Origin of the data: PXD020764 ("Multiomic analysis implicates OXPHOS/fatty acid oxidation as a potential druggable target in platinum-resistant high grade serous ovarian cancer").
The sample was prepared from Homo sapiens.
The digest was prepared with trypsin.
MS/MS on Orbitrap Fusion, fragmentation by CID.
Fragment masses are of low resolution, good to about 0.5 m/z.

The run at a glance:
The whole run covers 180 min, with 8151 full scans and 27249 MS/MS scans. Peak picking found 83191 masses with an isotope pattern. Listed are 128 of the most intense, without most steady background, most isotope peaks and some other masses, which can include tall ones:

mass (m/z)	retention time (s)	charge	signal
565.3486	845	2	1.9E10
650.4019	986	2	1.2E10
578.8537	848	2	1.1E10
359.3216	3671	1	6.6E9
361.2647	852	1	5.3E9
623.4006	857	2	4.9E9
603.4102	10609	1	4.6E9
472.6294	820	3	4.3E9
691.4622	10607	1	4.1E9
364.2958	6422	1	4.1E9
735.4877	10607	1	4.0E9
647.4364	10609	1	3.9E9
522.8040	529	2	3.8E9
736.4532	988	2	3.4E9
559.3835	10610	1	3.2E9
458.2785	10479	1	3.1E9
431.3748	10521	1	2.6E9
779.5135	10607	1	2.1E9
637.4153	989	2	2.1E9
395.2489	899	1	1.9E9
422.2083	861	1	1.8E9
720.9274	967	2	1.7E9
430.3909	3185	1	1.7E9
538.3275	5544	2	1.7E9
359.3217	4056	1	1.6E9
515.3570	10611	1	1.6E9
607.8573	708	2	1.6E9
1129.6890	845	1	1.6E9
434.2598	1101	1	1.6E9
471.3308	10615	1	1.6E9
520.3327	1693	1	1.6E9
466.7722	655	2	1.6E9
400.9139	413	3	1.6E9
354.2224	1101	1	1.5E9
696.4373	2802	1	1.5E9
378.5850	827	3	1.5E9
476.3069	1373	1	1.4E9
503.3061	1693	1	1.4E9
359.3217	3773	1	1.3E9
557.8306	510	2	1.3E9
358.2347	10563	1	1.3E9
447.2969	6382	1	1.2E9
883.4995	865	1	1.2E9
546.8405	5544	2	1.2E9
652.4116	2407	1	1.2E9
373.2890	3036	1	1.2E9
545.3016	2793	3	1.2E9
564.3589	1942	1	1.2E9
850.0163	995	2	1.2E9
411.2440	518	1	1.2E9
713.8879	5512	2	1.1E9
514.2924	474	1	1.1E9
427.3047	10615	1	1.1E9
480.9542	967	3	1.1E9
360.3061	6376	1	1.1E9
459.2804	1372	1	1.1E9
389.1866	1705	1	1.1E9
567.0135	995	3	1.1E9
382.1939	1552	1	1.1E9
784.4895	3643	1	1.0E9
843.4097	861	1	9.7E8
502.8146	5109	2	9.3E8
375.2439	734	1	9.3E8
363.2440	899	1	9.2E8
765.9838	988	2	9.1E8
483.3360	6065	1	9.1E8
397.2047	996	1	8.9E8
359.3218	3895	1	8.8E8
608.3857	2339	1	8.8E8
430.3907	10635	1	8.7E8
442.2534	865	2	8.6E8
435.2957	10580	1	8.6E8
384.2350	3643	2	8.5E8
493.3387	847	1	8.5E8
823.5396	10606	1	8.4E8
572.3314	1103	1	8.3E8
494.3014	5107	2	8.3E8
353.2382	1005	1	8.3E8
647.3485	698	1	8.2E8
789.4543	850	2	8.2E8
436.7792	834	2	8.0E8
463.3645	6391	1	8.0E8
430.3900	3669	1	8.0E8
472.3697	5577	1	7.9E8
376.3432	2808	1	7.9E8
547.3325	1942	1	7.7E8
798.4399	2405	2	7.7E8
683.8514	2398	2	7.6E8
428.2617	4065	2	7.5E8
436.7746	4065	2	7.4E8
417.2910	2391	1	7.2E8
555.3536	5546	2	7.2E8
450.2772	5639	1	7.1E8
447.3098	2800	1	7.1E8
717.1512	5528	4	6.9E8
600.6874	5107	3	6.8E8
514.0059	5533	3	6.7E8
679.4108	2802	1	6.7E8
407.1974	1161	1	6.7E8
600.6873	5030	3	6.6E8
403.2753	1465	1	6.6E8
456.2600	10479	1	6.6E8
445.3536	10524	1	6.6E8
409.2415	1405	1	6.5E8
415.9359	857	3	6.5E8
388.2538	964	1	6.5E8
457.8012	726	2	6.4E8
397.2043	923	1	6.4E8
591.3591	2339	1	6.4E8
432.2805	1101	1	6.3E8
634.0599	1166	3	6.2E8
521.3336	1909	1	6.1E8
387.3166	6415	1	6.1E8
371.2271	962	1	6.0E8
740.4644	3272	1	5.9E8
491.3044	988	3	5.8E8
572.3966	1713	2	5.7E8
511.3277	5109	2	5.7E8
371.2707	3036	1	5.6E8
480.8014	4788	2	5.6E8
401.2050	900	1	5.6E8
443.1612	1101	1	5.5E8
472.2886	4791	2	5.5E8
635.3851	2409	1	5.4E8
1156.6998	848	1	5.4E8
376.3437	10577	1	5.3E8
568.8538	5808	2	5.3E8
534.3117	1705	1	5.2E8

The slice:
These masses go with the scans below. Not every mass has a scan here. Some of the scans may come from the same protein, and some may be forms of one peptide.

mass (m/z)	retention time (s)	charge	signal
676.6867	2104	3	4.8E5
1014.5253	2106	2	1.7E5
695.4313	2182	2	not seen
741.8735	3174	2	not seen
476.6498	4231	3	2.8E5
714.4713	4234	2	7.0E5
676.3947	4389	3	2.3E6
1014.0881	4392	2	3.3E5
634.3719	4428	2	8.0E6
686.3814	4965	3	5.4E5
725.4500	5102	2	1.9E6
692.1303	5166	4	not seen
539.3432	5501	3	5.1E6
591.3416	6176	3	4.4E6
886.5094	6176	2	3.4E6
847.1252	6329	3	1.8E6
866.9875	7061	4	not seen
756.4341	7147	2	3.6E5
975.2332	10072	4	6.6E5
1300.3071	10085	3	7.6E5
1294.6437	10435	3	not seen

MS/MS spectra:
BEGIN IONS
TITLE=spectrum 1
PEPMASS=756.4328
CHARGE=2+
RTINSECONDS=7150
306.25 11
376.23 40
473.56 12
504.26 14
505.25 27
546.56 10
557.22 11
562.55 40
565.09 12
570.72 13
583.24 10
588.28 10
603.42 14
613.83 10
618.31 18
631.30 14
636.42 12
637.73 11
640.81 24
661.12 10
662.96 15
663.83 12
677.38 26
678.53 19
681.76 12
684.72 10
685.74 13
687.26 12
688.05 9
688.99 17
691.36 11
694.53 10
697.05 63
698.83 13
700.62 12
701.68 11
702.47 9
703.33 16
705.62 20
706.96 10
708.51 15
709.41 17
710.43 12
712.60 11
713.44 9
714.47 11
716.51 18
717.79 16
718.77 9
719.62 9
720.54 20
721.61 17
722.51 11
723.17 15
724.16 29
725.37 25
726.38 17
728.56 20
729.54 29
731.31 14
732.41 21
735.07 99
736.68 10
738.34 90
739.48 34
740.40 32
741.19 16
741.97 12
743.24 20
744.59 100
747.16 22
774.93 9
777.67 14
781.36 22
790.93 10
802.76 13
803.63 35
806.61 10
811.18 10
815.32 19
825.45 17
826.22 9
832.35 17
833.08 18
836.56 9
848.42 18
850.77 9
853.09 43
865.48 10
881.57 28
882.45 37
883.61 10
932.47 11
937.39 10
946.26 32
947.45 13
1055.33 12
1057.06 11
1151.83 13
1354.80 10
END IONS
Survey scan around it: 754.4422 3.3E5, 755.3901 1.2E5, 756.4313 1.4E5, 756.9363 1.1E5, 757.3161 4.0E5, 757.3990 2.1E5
Sequence: (tmt)-MGFAVLLVNYR, tentative; (tmt)-GTFQGARGMK(tmt) via the M+1 peak, doubtful
More than one sequence is compatible with the scan.
Source protein: Acylamino-acid-releasing enzyme (APEH, P13798), if the peptide is right
Ions assigned (top candidate): 618.31 (b4-18), 636.42 (b4), 848.42 (b6), 1151.83 (y10)

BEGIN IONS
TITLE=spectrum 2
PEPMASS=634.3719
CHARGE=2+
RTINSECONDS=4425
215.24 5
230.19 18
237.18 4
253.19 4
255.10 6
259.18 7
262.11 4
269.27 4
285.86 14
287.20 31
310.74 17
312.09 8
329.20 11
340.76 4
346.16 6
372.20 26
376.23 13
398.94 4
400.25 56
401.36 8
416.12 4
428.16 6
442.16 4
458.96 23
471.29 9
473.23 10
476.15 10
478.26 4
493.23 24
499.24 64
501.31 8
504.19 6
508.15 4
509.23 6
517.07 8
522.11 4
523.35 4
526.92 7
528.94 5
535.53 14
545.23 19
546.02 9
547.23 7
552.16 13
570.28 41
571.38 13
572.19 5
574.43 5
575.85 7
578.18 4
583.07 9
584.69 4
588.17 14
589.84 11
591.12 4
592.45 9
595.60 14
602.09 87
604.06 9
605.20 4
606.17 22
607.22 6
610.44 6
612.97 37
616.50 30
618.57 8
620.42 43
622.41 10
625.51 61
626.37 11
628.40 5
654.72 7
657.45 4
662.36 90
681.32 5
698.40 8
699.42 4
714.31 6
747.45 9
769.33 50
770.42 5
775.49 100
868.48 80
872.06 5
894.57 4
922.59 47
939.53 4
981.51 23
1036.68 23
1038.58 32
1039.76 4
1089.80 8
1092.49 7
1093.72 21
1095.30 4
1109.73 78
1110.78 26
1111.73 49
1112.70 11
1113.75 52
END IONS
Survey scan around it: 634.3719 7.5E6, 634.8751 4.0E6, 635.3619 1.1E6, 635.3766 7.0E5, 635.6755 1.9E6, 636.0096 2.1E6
Sequence: (tmt)-GIVYIFNGR, confident
Source protein: Integrin alpha-V (ITGAV, P06756)
Ions assigned: 259.18 (a1), 287.20 (b1), 329.20 (y3-17), 346.16 (y3), 372.20 (a2), 400.25 (b2), 401.36 (b2 iso1), 471.29 (a3), 493.23 (y4), 499.24 (b3), 606.17 (y5), 607.22 (y5 iso1), 625.51 (precursor-18^2+), 662.36 (b4), 747.45 (a5), 769.33 (y6), 770.42 (y6 iso1), 775.49 (b5), 868.48 (y7), 894.57 (a6), 922.59 (b6), 981.51 (y8), 1036.68 (b7), 1093.72 (b8)

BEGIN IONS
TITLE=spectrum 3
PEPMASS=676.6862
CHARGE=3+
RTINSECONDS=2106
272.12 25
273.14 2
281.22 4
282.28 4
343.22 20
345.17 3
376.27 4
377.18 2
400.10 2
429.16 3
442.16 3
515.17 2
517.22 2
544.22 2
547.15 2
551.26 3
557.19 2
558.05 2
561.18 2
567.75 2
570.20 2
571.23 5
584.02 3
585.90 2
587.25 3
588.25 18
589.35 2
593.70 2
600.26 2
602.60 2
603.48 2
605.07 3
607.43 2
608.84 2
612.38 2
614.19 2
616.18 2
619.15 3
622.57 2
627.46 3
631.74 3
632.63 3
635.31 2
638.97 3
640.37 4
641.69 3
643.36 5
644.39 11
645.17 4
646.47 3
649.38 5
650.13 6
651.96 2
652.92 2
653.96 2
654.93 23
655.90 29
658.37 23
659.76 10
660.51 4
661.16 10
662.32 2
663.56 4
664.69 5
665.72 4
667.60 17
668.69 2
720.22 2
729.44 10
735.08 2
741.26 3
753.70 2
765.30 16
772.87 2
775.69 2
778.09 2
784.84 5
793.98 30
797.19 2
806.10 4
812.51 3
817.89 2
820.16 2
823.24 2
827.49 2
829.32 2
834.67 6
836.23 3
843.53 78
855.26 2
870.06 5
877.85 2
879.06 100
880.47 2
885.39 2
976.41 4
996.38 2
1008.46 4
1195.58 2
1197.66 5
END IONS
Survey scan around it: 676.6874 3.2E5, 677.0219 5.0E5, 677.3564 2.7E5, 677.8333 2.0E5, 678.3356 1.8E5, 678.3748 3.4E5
Sequence: (tmt)-EAGTPSLDSEAK(ac)EVAPR, confident
Source protein: B-cell CLL/lymphoma 9-like protein (BCL9L, Q86UU0)
Ions assigned: 272.12 (y2), 343.22 (y3), 442.16 (y4), 571.23 (y5), 588.25 (b4), 589.35 (b4 iso1), 644.39 (b11^2+), 729.44 (b12^2+), 741.26 (y6), 793.98 (b13^2+), 812.51 (y7), 843.53 (b14^2+), 879.06 (b15^2+)

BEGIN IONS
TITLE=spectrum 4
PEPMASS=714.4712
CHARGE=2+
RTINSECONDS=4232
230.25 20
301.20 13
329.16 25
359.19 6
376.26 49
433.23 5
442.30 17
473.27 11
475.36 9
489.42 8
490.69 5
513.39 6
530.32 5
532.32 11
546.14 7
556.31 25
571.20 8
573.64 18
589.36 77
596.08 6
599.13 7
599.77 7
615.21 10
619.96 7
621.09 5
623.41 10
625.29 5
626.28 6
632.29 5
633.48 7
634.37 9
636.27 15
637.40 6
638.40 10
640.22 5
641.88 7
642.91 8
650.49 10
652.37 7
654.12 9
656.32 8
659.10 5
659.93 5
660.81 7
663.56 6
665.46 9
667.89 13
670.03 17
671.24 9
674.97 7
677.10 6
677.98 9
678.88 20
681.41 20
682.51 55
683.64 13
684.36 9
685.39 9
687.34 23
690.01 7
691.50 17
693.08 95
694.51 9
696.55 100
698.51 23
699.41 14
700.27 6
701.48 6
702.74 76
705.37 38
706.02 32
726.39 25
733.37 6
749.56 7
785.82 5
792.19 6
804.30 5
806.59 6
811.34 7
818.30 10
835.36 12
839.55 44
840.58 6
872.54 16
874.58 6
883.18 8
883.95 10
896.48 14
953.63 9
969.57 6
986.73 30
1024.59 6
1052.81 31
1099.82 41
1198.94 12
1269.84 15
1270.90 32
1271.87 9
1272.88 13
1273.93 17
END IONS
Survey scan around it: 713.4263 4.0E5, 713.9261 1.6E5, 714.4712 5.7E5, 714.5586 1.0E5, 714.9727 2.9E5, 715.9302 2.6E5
Sequence: (tmt)-VLNK(ac)LGGVK(tmt), confident
Source protein: Copper transport protein ATOX1 (ATOX1, O00244)
Ions assigned: 301.20 (a1), 329.16 (b1), 359.19 (y1-17), 376.26 (y1), 442.30 (b2), 475.36 (y2), 532.32 (y3), 556.31 (b3), 589.36 (y4), 702.74 (y5), 705.37 (precursor-18^2+), 726.39 (b4), 839.55 (b5), 840.58 (b5 iso1), 872.54 (y6), 896.48 (b6), 953.63 (b7), 969.57 (y7-17), 986.73 (y7), 1052.81 (b8), 1099.82 (y8)

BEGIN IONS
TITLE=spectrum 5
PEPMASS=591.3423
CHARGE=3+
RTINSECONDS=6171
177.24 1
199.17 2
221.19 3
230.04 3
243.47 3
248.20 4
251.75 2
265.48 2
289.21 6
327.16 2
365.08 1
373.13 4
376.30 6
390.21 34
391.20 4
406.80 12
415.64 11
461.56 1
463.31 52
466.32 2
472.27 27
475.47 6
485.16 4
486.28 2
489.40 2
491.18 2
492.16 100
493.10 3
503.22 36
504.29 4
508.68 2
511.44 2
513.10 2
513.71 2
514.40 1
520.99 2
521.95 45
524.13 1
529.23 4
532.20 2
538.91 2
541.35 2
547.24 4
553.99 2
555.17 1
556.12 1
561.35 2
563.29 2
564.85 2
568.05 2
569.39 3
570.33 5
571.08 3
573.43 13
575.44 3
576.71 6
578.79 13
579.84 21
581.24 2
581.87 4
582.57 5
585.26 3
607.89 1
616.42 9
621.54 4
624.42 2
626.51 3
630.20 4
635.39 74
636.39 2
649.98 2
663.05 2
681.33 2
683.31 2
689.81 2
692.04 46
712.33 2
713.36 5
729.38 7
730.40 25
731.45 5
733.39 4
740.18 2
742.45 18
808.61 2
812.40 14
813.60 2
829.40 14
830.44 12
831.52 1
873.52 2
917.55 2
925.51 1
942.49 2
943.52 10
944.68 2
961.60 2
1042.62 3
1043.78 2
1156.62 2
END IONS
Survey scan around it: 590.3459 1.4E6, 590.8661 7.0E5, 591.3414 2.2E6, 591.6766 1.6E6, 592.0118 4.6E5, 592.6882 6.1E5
Sequence: (tmt)-GVDEVTIVNILTNR, confident
Source protein: Annexin A2 (ANXA2, P07355)
Ions assigned: 289.21 (y2), 373.13 (y3-17), 390.21 (y3), 391.20 (y3 iso1), 415.64 (y7^2+ or b6^2+), 472.27 (b7^2+ or y8^2+), 503.22 (y4), 504.29 (y4 iso1), 521.95 (b8^2+), 578.79 (b9^2+), 616.42 (y5), 635.39 (b10^2+), 692.04 (b11^2+), 713.36 (y6-17), 729.38 (b5), 730.40 (y6), 731.45 (y6 iso1), 742.45 (b12^2+), 812.40 (b6-18), 829.40 (y7), 942.49 (y8), 943.52 (b7), 944.68 (b7 iso1), 1042.62 (b8), 1043.78 (b8 iso1), 1156.62 (b9)

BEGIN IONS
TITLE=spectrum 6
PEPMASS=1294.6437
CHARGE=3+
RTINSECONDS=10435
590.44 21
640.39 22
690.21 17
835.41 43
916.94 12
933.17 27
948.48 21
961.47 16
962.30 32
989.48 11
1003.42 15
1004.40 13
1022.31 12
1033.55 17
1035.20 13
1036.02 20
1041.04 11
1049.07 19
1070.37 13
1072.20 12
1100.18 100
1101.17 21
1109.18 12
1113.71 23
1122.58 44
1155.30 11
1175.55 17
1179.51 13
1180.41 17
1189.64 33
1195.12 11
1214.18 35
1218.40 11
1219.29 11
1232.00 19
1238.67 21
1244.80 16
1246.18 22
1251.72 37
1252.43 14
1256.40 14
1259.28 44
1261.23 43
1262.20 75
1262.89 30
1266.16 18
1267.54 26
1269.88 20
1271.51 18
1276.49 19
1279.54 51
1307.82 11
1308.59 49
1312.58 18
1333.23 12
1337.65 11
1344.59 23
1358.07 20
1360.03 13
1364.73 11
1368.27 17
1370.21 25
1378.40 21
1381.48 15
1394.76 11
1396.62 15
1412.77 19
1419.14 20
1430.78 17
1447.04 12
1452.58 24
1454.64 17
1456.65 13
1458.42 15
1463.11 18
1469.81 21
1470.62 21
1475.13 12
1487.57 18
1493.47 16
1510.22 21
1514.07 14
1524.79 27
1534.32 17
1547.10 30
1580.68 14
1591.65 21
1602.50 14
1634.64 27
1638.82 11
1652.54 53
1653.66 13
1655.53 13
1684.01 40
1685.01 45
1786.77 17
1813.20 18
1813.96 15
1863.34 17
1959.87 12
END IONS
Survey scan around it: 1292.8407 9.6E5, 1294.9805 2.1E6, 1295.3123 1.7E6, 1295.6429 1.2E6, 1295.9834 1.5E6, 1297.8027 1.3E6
Sequence: (tmt)-FSDAGQPMSFVLEFHFEPNEYFTNEVLTK(tmt), fairly confident
Source protein: Nucleosome assembly protein 1-like 1 (NAP1L1, P55209)
Ions assigned: 590.44 (y3), 835.41 (b6), 962.30 (b15^2+), 1033.55 (y7), 1049.07 (y15^2+), 1100.18 (b17^2+), 1122.58 (y16^2+), 1261.23 (b20-18^2+), 1279.54 (b10-18), 1396.62 (b11), 1638.82 (b13), 1652.54 (y26^2+), 1684.01 (y12), 1685.01 (y12 iso1), 1959.87 (y14)

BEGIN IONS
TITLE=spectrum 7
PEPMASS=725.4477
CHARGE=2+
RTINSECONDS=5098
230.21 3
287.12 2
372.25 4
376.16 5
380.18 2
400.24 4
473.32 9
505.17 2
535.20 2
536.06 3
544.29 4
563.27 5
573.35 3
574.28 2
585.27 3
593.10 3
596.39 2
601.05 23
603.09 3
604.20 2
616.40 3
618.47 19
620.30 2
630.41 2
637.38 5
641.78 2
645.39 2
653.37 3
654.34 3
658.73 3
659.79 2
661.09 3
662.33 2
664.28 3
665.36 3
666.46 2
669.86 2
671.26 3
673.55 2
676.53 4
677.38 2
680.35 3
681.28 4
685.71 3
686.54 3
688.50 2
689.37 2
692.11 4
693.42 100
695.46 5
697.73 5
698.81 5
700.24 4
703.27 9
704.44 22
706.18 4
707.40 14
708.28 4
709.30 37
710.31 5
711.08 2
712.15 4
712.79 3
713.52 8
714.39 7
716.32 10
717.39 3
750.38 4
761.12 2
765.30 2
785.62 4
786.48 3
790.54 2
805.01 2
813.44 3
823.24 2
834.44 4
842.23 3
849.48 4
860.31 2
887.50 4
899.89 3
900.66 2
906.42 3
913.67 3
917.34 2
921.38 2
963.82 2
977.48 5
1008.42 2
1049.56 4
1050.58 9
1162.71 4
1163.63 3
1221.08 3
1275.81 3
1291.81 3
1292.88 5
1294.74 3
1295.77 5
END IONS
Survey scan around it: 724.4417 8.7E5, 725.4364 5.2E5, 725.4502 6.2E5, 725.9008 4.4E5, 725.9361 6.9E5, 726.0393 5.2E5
Sequence: (tmt)-M(ox)FLLVGAPK(tmt), fairly confident
Source protein: Integrin alpha-V (ITGAV, P06756)
Ions assigned: 376.16 (y1), 473.32 (y2), 544.29 (y3), 601.05 (y4), 637.38 (b3), 716.32 (precursor-18^2+), 750.38 (b4), 813.44 (y6), 849.48 (b5), 906.42 (b6), 977.48 (b7)

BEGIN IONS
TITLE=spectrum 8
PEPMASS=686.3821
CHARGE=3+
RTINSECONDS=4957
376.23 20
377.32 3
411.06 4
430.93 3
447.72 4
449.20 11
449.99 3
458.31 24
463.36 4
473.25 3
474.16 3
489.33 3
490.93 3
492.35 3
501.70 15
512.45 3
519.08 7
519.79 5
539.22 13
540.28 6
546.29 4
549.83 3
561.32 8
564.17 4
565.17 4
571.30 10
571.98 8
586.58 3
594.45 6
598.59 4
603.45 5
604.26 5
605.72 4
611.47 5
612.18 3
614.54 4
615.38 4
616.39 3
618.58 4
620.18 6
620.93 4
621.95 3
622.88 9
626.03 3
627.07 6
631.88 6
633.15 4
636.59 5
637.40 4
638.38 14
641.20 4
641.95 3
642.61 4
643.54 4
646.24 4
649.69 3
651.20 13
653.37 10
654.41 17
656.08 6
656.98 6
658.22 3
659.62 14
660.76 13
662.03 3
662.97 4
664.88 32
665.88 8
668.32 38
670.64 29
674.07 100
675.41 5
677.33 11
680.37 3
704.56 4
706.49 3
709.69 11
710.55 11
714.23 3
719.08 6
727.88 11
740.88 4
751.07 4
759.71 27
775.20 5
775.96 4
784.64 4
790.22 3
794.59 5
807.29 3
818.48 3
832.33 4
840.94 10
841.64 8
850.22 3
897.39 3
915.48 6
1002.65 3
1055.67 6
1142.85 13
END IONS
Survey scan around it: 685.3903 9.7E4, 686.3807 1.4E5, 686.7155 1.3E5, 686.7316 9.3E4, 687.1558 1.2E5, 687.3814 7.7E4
Sequence: (tmt)-LTFDTTFSPNTGK(ac)K(tmt), confident
Source protein: Non-selective voltage-gated ion channel VDAC2 (VDAC2, P45880)
Ions assigned: 376.23 (y1), 377.32 (y1 iso1), 458.31 (y6^2+), 501.70 (y7^2+), 546.29 (y2), 603.45 (y3), 668.32 (b10-18^2+), 677.33 (b10^2+), 704.56 (y4), 706.49 (b4), 727.88 (b11^2+), 818.48 (y5), 841.64 (b13^2+), 915.48 (y6), 1002.65 (y7), 1055.67 (b7)

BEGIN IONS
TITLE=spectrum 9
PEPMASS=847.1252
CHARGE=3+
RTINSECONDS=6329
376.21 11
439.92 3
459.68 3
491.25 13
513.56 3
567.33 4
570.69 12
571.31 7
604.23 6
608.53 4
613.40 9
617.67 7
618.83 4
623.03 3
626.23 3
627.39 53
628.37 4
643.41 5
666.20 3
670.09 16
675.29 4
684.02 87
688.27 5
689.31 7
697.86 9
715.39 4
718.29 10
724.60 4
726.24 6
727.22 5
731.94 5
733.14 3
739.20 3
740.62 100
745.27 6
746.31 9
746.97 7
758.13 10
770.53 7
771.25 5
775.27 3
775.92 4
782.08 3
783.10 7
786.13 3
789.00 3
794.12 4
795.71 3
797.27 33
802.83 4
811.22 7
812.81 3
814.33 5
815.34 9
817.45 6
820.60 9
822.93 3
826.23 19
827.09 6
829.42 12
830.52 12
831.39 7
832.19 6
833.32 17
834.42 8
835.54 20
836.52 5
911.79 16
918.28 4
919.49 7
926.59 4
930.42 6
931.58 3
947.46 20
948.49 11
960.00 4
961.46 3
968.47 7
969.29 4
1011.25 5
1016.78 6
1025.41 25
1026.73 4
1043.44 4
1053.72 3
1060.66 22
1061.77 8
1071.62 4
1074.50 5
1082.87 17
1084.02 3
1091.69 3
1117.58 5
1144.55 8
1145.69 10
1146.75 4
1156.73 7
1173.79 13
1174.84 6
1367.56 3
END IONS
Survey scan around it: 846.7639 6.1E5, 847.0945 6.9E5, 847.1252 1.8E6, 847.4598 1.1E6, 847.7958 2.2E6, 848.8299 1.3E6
Sequence: (tmt)-AYNHYFDLIIINDNLDK(tmt), confident
Source protein: Protein PALS2 (PALS2, Q9NZW5)
Ions assigned: 376.21 (y1), 491.25 (y2), 570.69 (b7^2+), 604.23 (y3), 627.39 (b8^2+), 684.02 (b9^2+), 715.39 (b4), 718.29 (y4), 740.62 (b10^2+), 758.13 (y11^2+), 797.27 (b11^2+), 815.34 (y5-18), 833.32 (y5), 834.42 (y5 iso1), 911.79 (b13^2+), 947.46 (y6), 948.49 (y6 iso1), 1025.41 (b6), 1060.66 (y7), 1061.77 (y7 iso1), 1082.87 (b16^2+), 1173.79 (y8), 1174.84 (y8 iso1)

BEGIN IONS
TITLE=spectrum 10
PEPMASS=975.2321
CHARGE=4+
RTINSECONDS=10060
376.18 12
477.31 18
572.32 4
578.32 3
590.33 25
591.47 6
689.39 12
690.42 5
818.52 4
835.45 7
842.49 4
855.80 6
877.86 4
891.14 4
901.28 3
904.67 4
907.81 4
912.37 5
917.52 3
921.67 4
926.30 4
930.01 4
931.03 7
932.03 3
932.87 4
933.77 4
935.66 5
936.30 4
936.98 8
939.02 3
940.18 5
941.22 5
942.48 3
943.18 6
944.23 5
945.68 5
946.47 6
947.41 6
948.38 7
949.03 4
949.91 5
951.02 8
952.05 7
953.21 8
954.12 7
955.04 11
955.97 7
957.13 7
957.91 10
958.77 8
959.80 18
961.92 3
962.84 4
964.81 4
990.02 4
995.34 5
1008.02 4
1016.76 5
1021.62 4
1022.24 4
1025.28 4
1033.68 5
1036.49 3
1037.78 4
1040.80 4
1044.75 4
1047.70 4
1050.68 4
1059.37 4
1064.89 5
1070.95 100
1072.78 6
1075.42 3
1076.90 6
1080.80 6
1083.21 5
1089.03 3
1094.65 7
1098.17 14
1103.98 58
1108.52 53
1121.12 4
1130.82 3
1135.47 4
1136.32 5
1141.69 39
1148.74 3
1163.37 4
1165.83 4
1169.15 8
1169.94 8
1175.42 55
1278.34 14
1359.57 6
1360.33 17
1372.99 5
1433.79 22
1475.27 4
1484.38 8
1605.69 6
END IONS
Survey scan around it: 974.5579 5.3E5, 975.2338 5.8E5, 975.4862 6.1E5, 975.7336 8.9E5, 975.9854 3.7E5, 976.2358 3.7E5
Relative to scan 6, the neutral mass is about 15.99 Da heavier. Shared peaks include scan 6's b6, y3 and y7. Moved by the same mass, divided by the ion's charge: scan 6's b17^2+ to 1108.52.
Sequence: (tmt)-FSDAGQPM(ox)SFVLEFHFEPNEYFTNEVLTK(tmt), confident
Source protein: Nucleosome assembly protein 1-like 1 (NAP1L1, P55209)
Ions assigned: 376.18 (y1), 477.31 (y2), 572.32 (y3-18), 590.33 (y3), 591.47 (y3 iso1), 689.39 (y4), 690.42 (y4 iso1), 818.52 (y5), 835.45 (b6), 1033.68 (y7), 1108.52 (b17^2+), 1278.34 (b20^2+), 1359.57 (b21^2+)

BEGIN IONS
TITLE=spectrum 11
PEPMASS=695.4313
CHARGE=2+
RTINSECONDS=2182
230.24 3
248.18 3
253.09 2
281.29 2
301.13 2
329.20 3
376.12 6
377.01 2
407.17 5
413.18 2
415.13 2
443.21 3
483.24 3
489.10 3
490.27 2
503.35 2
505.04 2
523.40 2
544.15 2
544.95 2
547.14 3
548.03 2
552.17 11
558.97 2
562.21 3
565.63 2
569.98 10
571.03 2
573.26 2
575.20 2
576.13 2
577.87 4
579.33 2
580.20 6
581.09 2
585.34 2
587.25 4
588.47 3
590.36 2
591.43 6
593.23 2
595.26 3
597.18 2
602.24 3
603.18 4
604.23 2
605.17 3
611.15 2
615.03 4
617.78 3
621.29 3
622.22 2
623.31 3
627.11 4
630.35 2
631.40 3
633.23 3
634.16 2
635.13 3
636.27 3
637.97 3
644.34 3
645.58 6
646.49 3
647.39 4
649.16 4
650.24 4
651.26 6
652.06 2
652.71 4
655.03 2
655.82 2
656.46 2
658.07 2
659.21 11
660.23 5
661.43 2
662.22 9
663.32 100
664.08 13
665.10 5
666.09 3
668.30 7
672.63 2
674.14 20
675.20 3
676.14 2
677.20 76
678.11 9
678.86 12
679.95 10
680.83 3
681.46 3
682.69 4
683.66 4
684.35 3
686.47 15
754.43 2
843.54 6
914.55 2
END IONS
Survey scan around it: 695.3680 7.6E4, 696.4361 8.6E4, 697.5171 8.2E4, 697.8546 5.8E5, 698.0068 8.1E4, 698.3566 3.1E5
Sequence: (tmt)-VM(ox)APSK(ac)IK(tmt), fairly confident
Source protein: Ubinuclein-1 (UBN1, Q9NPG3)
Ions assigned: 329.20 (b1), 376.12 (y1), 377.01 (y1 iso1), 489.10 (y2), 547.14 (b3), 644.34 (b4), 659.21 (y3), 660.23 (y3 iso1), 686.47 (precursor-18^2+)

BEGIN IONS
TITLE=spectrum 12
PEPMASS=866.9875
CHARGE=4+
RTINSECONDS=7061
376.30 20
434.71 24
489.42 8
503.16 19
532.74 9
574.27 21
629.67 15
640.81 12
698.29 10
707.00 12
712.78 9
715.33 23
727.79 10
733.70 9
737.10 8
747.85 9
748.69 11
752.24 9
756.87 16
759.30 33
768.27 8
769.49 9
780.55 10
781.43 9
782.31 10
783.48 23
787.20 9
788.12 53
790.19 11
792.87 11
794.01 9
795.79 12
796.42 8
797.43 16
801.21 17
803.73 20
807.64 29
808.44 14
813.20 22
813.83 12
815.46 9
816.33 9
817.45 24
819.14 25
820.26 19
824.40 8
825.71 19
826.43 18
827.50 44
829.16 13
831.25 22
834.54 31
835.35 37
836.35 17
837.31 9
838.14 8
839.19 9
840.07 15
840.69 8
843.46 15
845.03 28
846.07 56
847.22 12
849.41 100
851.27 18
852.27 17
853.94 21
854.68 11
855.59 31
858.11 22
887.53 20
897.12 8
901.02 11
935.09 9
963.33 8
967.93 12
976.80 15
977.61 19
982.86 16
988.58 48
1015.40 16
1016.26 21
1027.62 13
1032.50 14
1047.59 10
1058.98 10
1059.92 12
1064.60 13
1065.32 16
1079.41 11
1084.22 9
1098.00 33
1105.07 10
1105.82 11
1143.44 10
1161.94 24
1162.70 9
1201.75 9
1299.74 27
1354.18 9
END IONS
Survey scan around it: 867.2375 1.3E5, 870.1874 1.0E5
Sequence: (tmt)-LIAGNK(ac)PVSFLTAQQLQQLQQQGQATQVR, confident
Source protein: Nuclear factor related to kappa-B-binding protein (NFRKB, Q6P4R8)
Ions assigned: 503.16 (y4), 574.27 (y5), 759.30 (y7), 887.53 (y8), 1015.40 (y9), 1027.62 (y18^2+), 1064.60 (b8), 1084.22 (y19^2+), 1105.07 (b18^2+), 1143.44 (y10), 1161.94 (b19^2+)

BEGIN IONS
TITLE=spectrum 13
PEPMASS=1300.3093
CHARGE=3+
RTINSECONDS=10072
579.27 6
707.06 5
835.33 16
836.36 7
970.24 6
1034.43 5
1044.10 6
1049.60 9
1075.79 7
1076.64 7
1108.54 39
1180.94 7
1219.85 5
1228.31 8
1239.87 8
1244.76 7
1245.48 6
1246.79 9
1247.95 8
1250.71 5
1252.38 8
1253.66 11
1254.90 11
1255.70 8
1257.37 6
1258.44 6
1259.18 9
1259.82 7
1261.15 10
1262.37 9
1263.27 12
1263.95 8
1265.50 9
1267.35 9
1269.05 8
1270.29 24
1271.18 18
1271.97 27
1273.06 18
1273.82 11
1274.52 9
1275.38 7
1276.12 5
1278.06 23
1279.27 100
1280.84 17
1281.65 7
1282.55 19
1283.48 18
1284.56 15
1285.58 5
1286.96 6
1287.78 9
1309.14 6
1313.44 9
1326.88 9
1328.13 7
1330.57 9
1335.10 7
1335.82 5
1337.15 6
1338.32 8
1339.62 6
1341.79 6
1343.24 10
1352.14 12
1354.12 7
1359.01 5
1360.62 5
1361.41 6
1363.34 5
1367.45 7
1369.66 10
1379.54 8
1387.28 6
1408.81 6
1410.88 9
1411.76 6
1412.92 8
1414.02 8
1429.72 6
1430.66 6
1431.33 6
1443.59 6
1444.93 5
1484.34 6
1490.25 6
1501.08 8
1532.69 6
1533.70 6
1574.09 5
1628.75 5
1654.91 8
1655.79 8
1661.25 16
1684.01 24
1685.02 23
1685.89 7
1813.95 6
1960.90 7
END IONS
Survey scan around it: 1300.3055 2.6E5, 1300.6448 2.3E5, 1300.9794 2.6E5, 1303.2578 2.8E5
Sequence: (tmt)-FSDAGQPM(ox)SFVLEFHFEPNEYFTN(deam)EVLTK(tmt), tentative; (tmt)-FSDAGQPM(ox)SFVLEFHFEPNEYFTNEVLTK(tmt) via the M+1 peak, doubtful; (tmt)-FSDAGQPM(ox)SFVLEFHFEPN(deam)EYFTNEVLTK(tmt), doubtful
Source protein: Nucleosome assembly protein 1-like 1 (NAP1L1, P55209), if the peptide is right
Ions assigned (top candidate): 579.27 (b3), 835.33 (b6), 836.36 (b6 iso1), 970.24 (b15^2+), 1049.60 (y15^2+), 1278.06 (b20^2+), 1313.44 (b10), 1367.45 (y20^2+), 1410.88 (y21^2+), 1654.91 (b13), 1655.79 (b13 iso1), 1661.25 (y26^2+), 1813.95 (y13), 1960.90 (y14)

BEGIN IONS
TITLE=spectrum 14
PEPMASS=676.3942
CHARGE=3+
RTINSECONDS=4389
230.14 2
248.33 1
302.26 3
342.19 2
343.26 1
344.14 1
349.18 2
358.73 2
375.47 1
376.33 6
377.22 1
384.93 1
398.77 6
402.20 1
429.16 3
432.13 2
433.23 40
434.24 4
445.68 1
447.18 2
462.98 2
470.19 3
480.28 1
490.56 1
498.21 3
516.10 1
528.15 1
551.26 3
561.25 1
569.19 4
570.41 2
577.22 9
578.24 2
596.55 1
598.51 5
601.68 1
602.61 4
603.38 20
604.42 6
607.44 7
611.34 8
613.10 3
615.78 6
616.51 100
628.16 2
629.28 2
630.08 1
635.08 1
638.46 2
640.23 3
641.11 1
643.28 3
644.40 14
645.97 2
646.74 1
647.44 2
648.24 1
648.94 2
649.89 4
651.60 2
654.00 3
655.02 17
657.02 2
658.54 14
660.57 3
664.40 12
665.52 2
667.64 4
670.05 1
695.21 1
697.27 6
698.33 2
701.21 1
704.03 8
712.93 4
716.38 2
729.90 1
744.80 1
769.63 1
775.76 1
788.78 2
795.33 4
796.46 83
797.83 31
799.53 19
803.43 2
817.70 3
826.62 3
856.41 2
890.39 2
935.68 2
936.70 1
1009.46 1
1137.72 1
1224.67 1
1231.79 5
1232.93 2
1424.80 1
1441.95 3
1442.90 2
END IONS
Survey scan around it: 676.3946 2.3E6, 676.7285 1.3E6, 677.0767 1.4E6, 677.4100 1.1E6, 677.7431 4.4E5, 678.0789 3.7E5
Sequence: (tmt)-NPQAGVPPFSSLK(ac)GK(tmt), confident
Source protein: B-cell CLL/lymphoma 9-like protein (BCL9L, Q86UU0)
Ions assigned: 302.26 (y3^2+), 376.33 (y1), 377.22 (y1 iso1), 433.23 (y2), 434.24 (y2 iso1), 551.26 (b3-18), 603.38 (y3), 604.42 (y3 iso1), 607.44 (y9-18^2+), 613.10 (b10^2+), 616.51 (y9^2+), 640.23 (b4), 641.11 (b4 iso1), 647.44 (b11-18^2+), 697.27 (b5), 698.33 (b5 iso1), 704.03 (b12-18^2+), 712.93 (b12^2+), 796.46 (b6), 797.83 (b13^2+), 803.43 (y5), 826.62 (b14^2+), 890.39 (y6), 1231.79 (y9), 1232.93 (y9 iso1)

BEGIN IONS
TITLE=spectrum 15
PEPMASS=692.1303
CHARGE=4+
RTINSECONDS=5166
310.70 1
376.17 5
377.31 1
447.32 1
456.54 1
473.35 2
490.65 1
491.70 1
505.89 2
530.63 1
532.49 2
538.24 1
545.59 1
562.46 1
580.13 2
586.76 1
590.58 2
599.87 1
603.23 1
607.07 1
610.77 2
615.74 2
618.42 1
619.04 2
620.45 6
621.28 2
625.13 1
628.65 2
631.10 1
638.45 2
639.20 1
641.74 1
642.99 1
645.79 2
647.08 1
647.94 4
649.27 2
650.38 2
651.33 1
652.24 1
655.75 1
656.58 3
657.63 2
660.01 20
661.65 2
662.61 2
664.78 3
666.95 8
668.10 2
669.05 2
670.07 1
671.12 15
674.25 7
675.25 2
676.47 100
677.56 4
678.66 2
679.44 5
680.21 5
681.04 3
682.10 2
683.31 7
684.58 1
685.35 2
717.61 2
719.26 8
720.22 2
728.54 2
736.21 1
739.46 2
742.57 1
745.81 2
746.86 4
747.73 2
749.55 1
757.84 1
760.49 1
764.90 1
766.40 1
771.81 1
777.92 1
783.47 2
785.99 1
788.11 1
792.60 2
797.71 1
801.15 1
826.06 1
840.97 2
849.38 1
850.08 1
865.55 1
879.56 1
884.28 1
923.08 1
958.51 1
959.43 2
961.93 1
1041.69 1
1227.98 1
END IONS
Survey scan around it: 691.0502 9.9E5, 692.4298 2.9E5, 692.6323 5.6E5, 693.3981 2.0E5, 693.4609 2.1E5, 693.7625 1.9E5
Sequence: no peptide assigned

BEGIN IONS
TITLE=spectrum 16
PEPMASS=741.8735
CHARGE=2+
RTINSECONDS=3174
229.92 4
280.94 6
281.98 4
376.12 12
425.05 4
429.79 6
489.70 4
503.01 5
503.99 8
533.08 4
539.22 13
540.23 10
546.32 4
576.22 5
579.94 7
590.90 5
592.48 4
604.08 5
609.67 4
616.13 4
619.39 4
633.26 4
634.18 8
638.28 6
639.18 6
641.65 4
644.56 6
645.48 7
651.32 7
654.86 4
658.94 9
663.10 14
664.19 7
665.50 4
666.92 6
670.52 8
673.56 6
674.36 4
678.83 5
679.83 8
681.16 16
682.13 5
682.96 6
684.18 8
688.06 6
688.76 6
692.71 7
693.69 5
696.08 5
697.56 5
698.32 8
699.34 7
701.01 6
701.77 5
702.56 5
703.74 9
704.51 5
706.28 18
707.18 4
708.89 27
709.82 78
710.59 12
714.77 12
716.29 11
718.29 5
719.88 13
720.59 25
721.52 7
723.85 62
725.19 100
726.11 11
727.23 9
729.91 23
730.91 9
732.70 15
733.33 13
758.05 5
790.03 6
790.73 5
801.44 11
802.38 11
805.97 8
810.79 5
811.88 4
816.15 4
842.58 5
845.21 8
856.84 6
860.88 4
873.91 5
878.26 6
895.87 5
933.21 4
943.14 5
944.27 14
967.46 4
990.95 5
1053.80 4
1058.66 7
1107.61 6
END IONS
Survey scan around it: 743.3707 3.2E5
Sequence: no confident match

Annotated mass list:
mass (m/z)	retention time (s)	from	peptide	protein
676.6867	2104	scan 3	(tmt)-EAGTPSLDSEAK(ac)EVAPR	BCL9L
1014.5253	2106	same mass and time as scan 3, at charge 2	(tmt)-EAGTPSLDSEAK(ac)EVAPR	BCL9L
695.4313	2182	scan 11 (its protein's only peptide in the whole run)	(tmt)-VM(ox)APSK(ac)IK(tmt)	UBN1 (rests on one peptide)
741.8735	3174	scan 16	unlabelled	-
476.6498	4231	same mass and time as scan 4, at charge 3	(tmt)-VLNK(ac)LGGVK(tmt)	ATOX1
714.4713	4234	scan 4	(tmt)-VLNK(ac)LGGVK(tmt)	ATOX1
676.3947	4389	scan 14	(tmt)-NPQAGVPPFSSLK(ac)GK(tmt)	BCL9L
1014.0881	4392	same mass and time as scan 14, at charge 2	(tmt)-NPQAGVPPFSSLK(ac)GK(tmt)	BCL9L
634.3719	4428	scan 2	(tmt)-GIVYIFNGR	ITGAV
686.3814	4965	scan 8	(tmt)-LTFDTTFSPNTGK(ac)K(tmt)	VDAC2
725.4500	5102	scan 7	(tmt)-M(ox)FLLVGAPK(tmt)	ITGAV
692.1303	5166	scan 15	unlabelled	-
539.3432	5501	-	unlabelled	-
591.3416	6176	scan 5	(tmt)-GVDEVTIVNILTNR	ANXA2
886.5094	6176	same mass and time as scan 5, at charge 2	(tmt)-GVDEVTIVNILTNR	ANXA2
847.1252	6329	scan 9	(tmt)-AYNHYFDLIIINDNLDK(tmt)	PALS2
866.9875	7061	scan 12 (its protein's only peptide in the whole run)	(tmt)-LIAGNK(ac)PVSFLTAQQLQQLQQQGQATQVR	NFRKB (rests on one peptide)
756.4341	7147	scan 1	(tmt)-MGFAVLLVNYR (only a guess)	APEH, if the peptide is right
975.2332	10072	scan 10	(tmt)-FSDAGQPM(ox)SFVLEFHFEPNEYFTNEVLTK(tmt)	NAP1L1
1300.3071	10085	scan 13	(tmt)-FSDAGQPM(ox)SFVLEFHFEPNEYFTN(deam)EVLTK(tmt) (uncertain)	NAP1L1, if the peptide is right
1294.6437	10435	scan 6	(tmt)-FSDAGQPMSFVLEFHFEPNEYFTNEVLTK(tmt)	NAP1L1

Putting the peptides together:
- Scans 2 and 7: 2 peptides of Integrin alpha-V (ITGAV, P06756). These scans cover residues 64-72 and 401-409 of its 1048 residues.
- Scans 3 and 14: 2 peptides of B-cell CLL/lymphoma 9-like protein (BCL9L, Q86UU0). These scans cover residues 96-110 and 126-142 of its 1499 residues.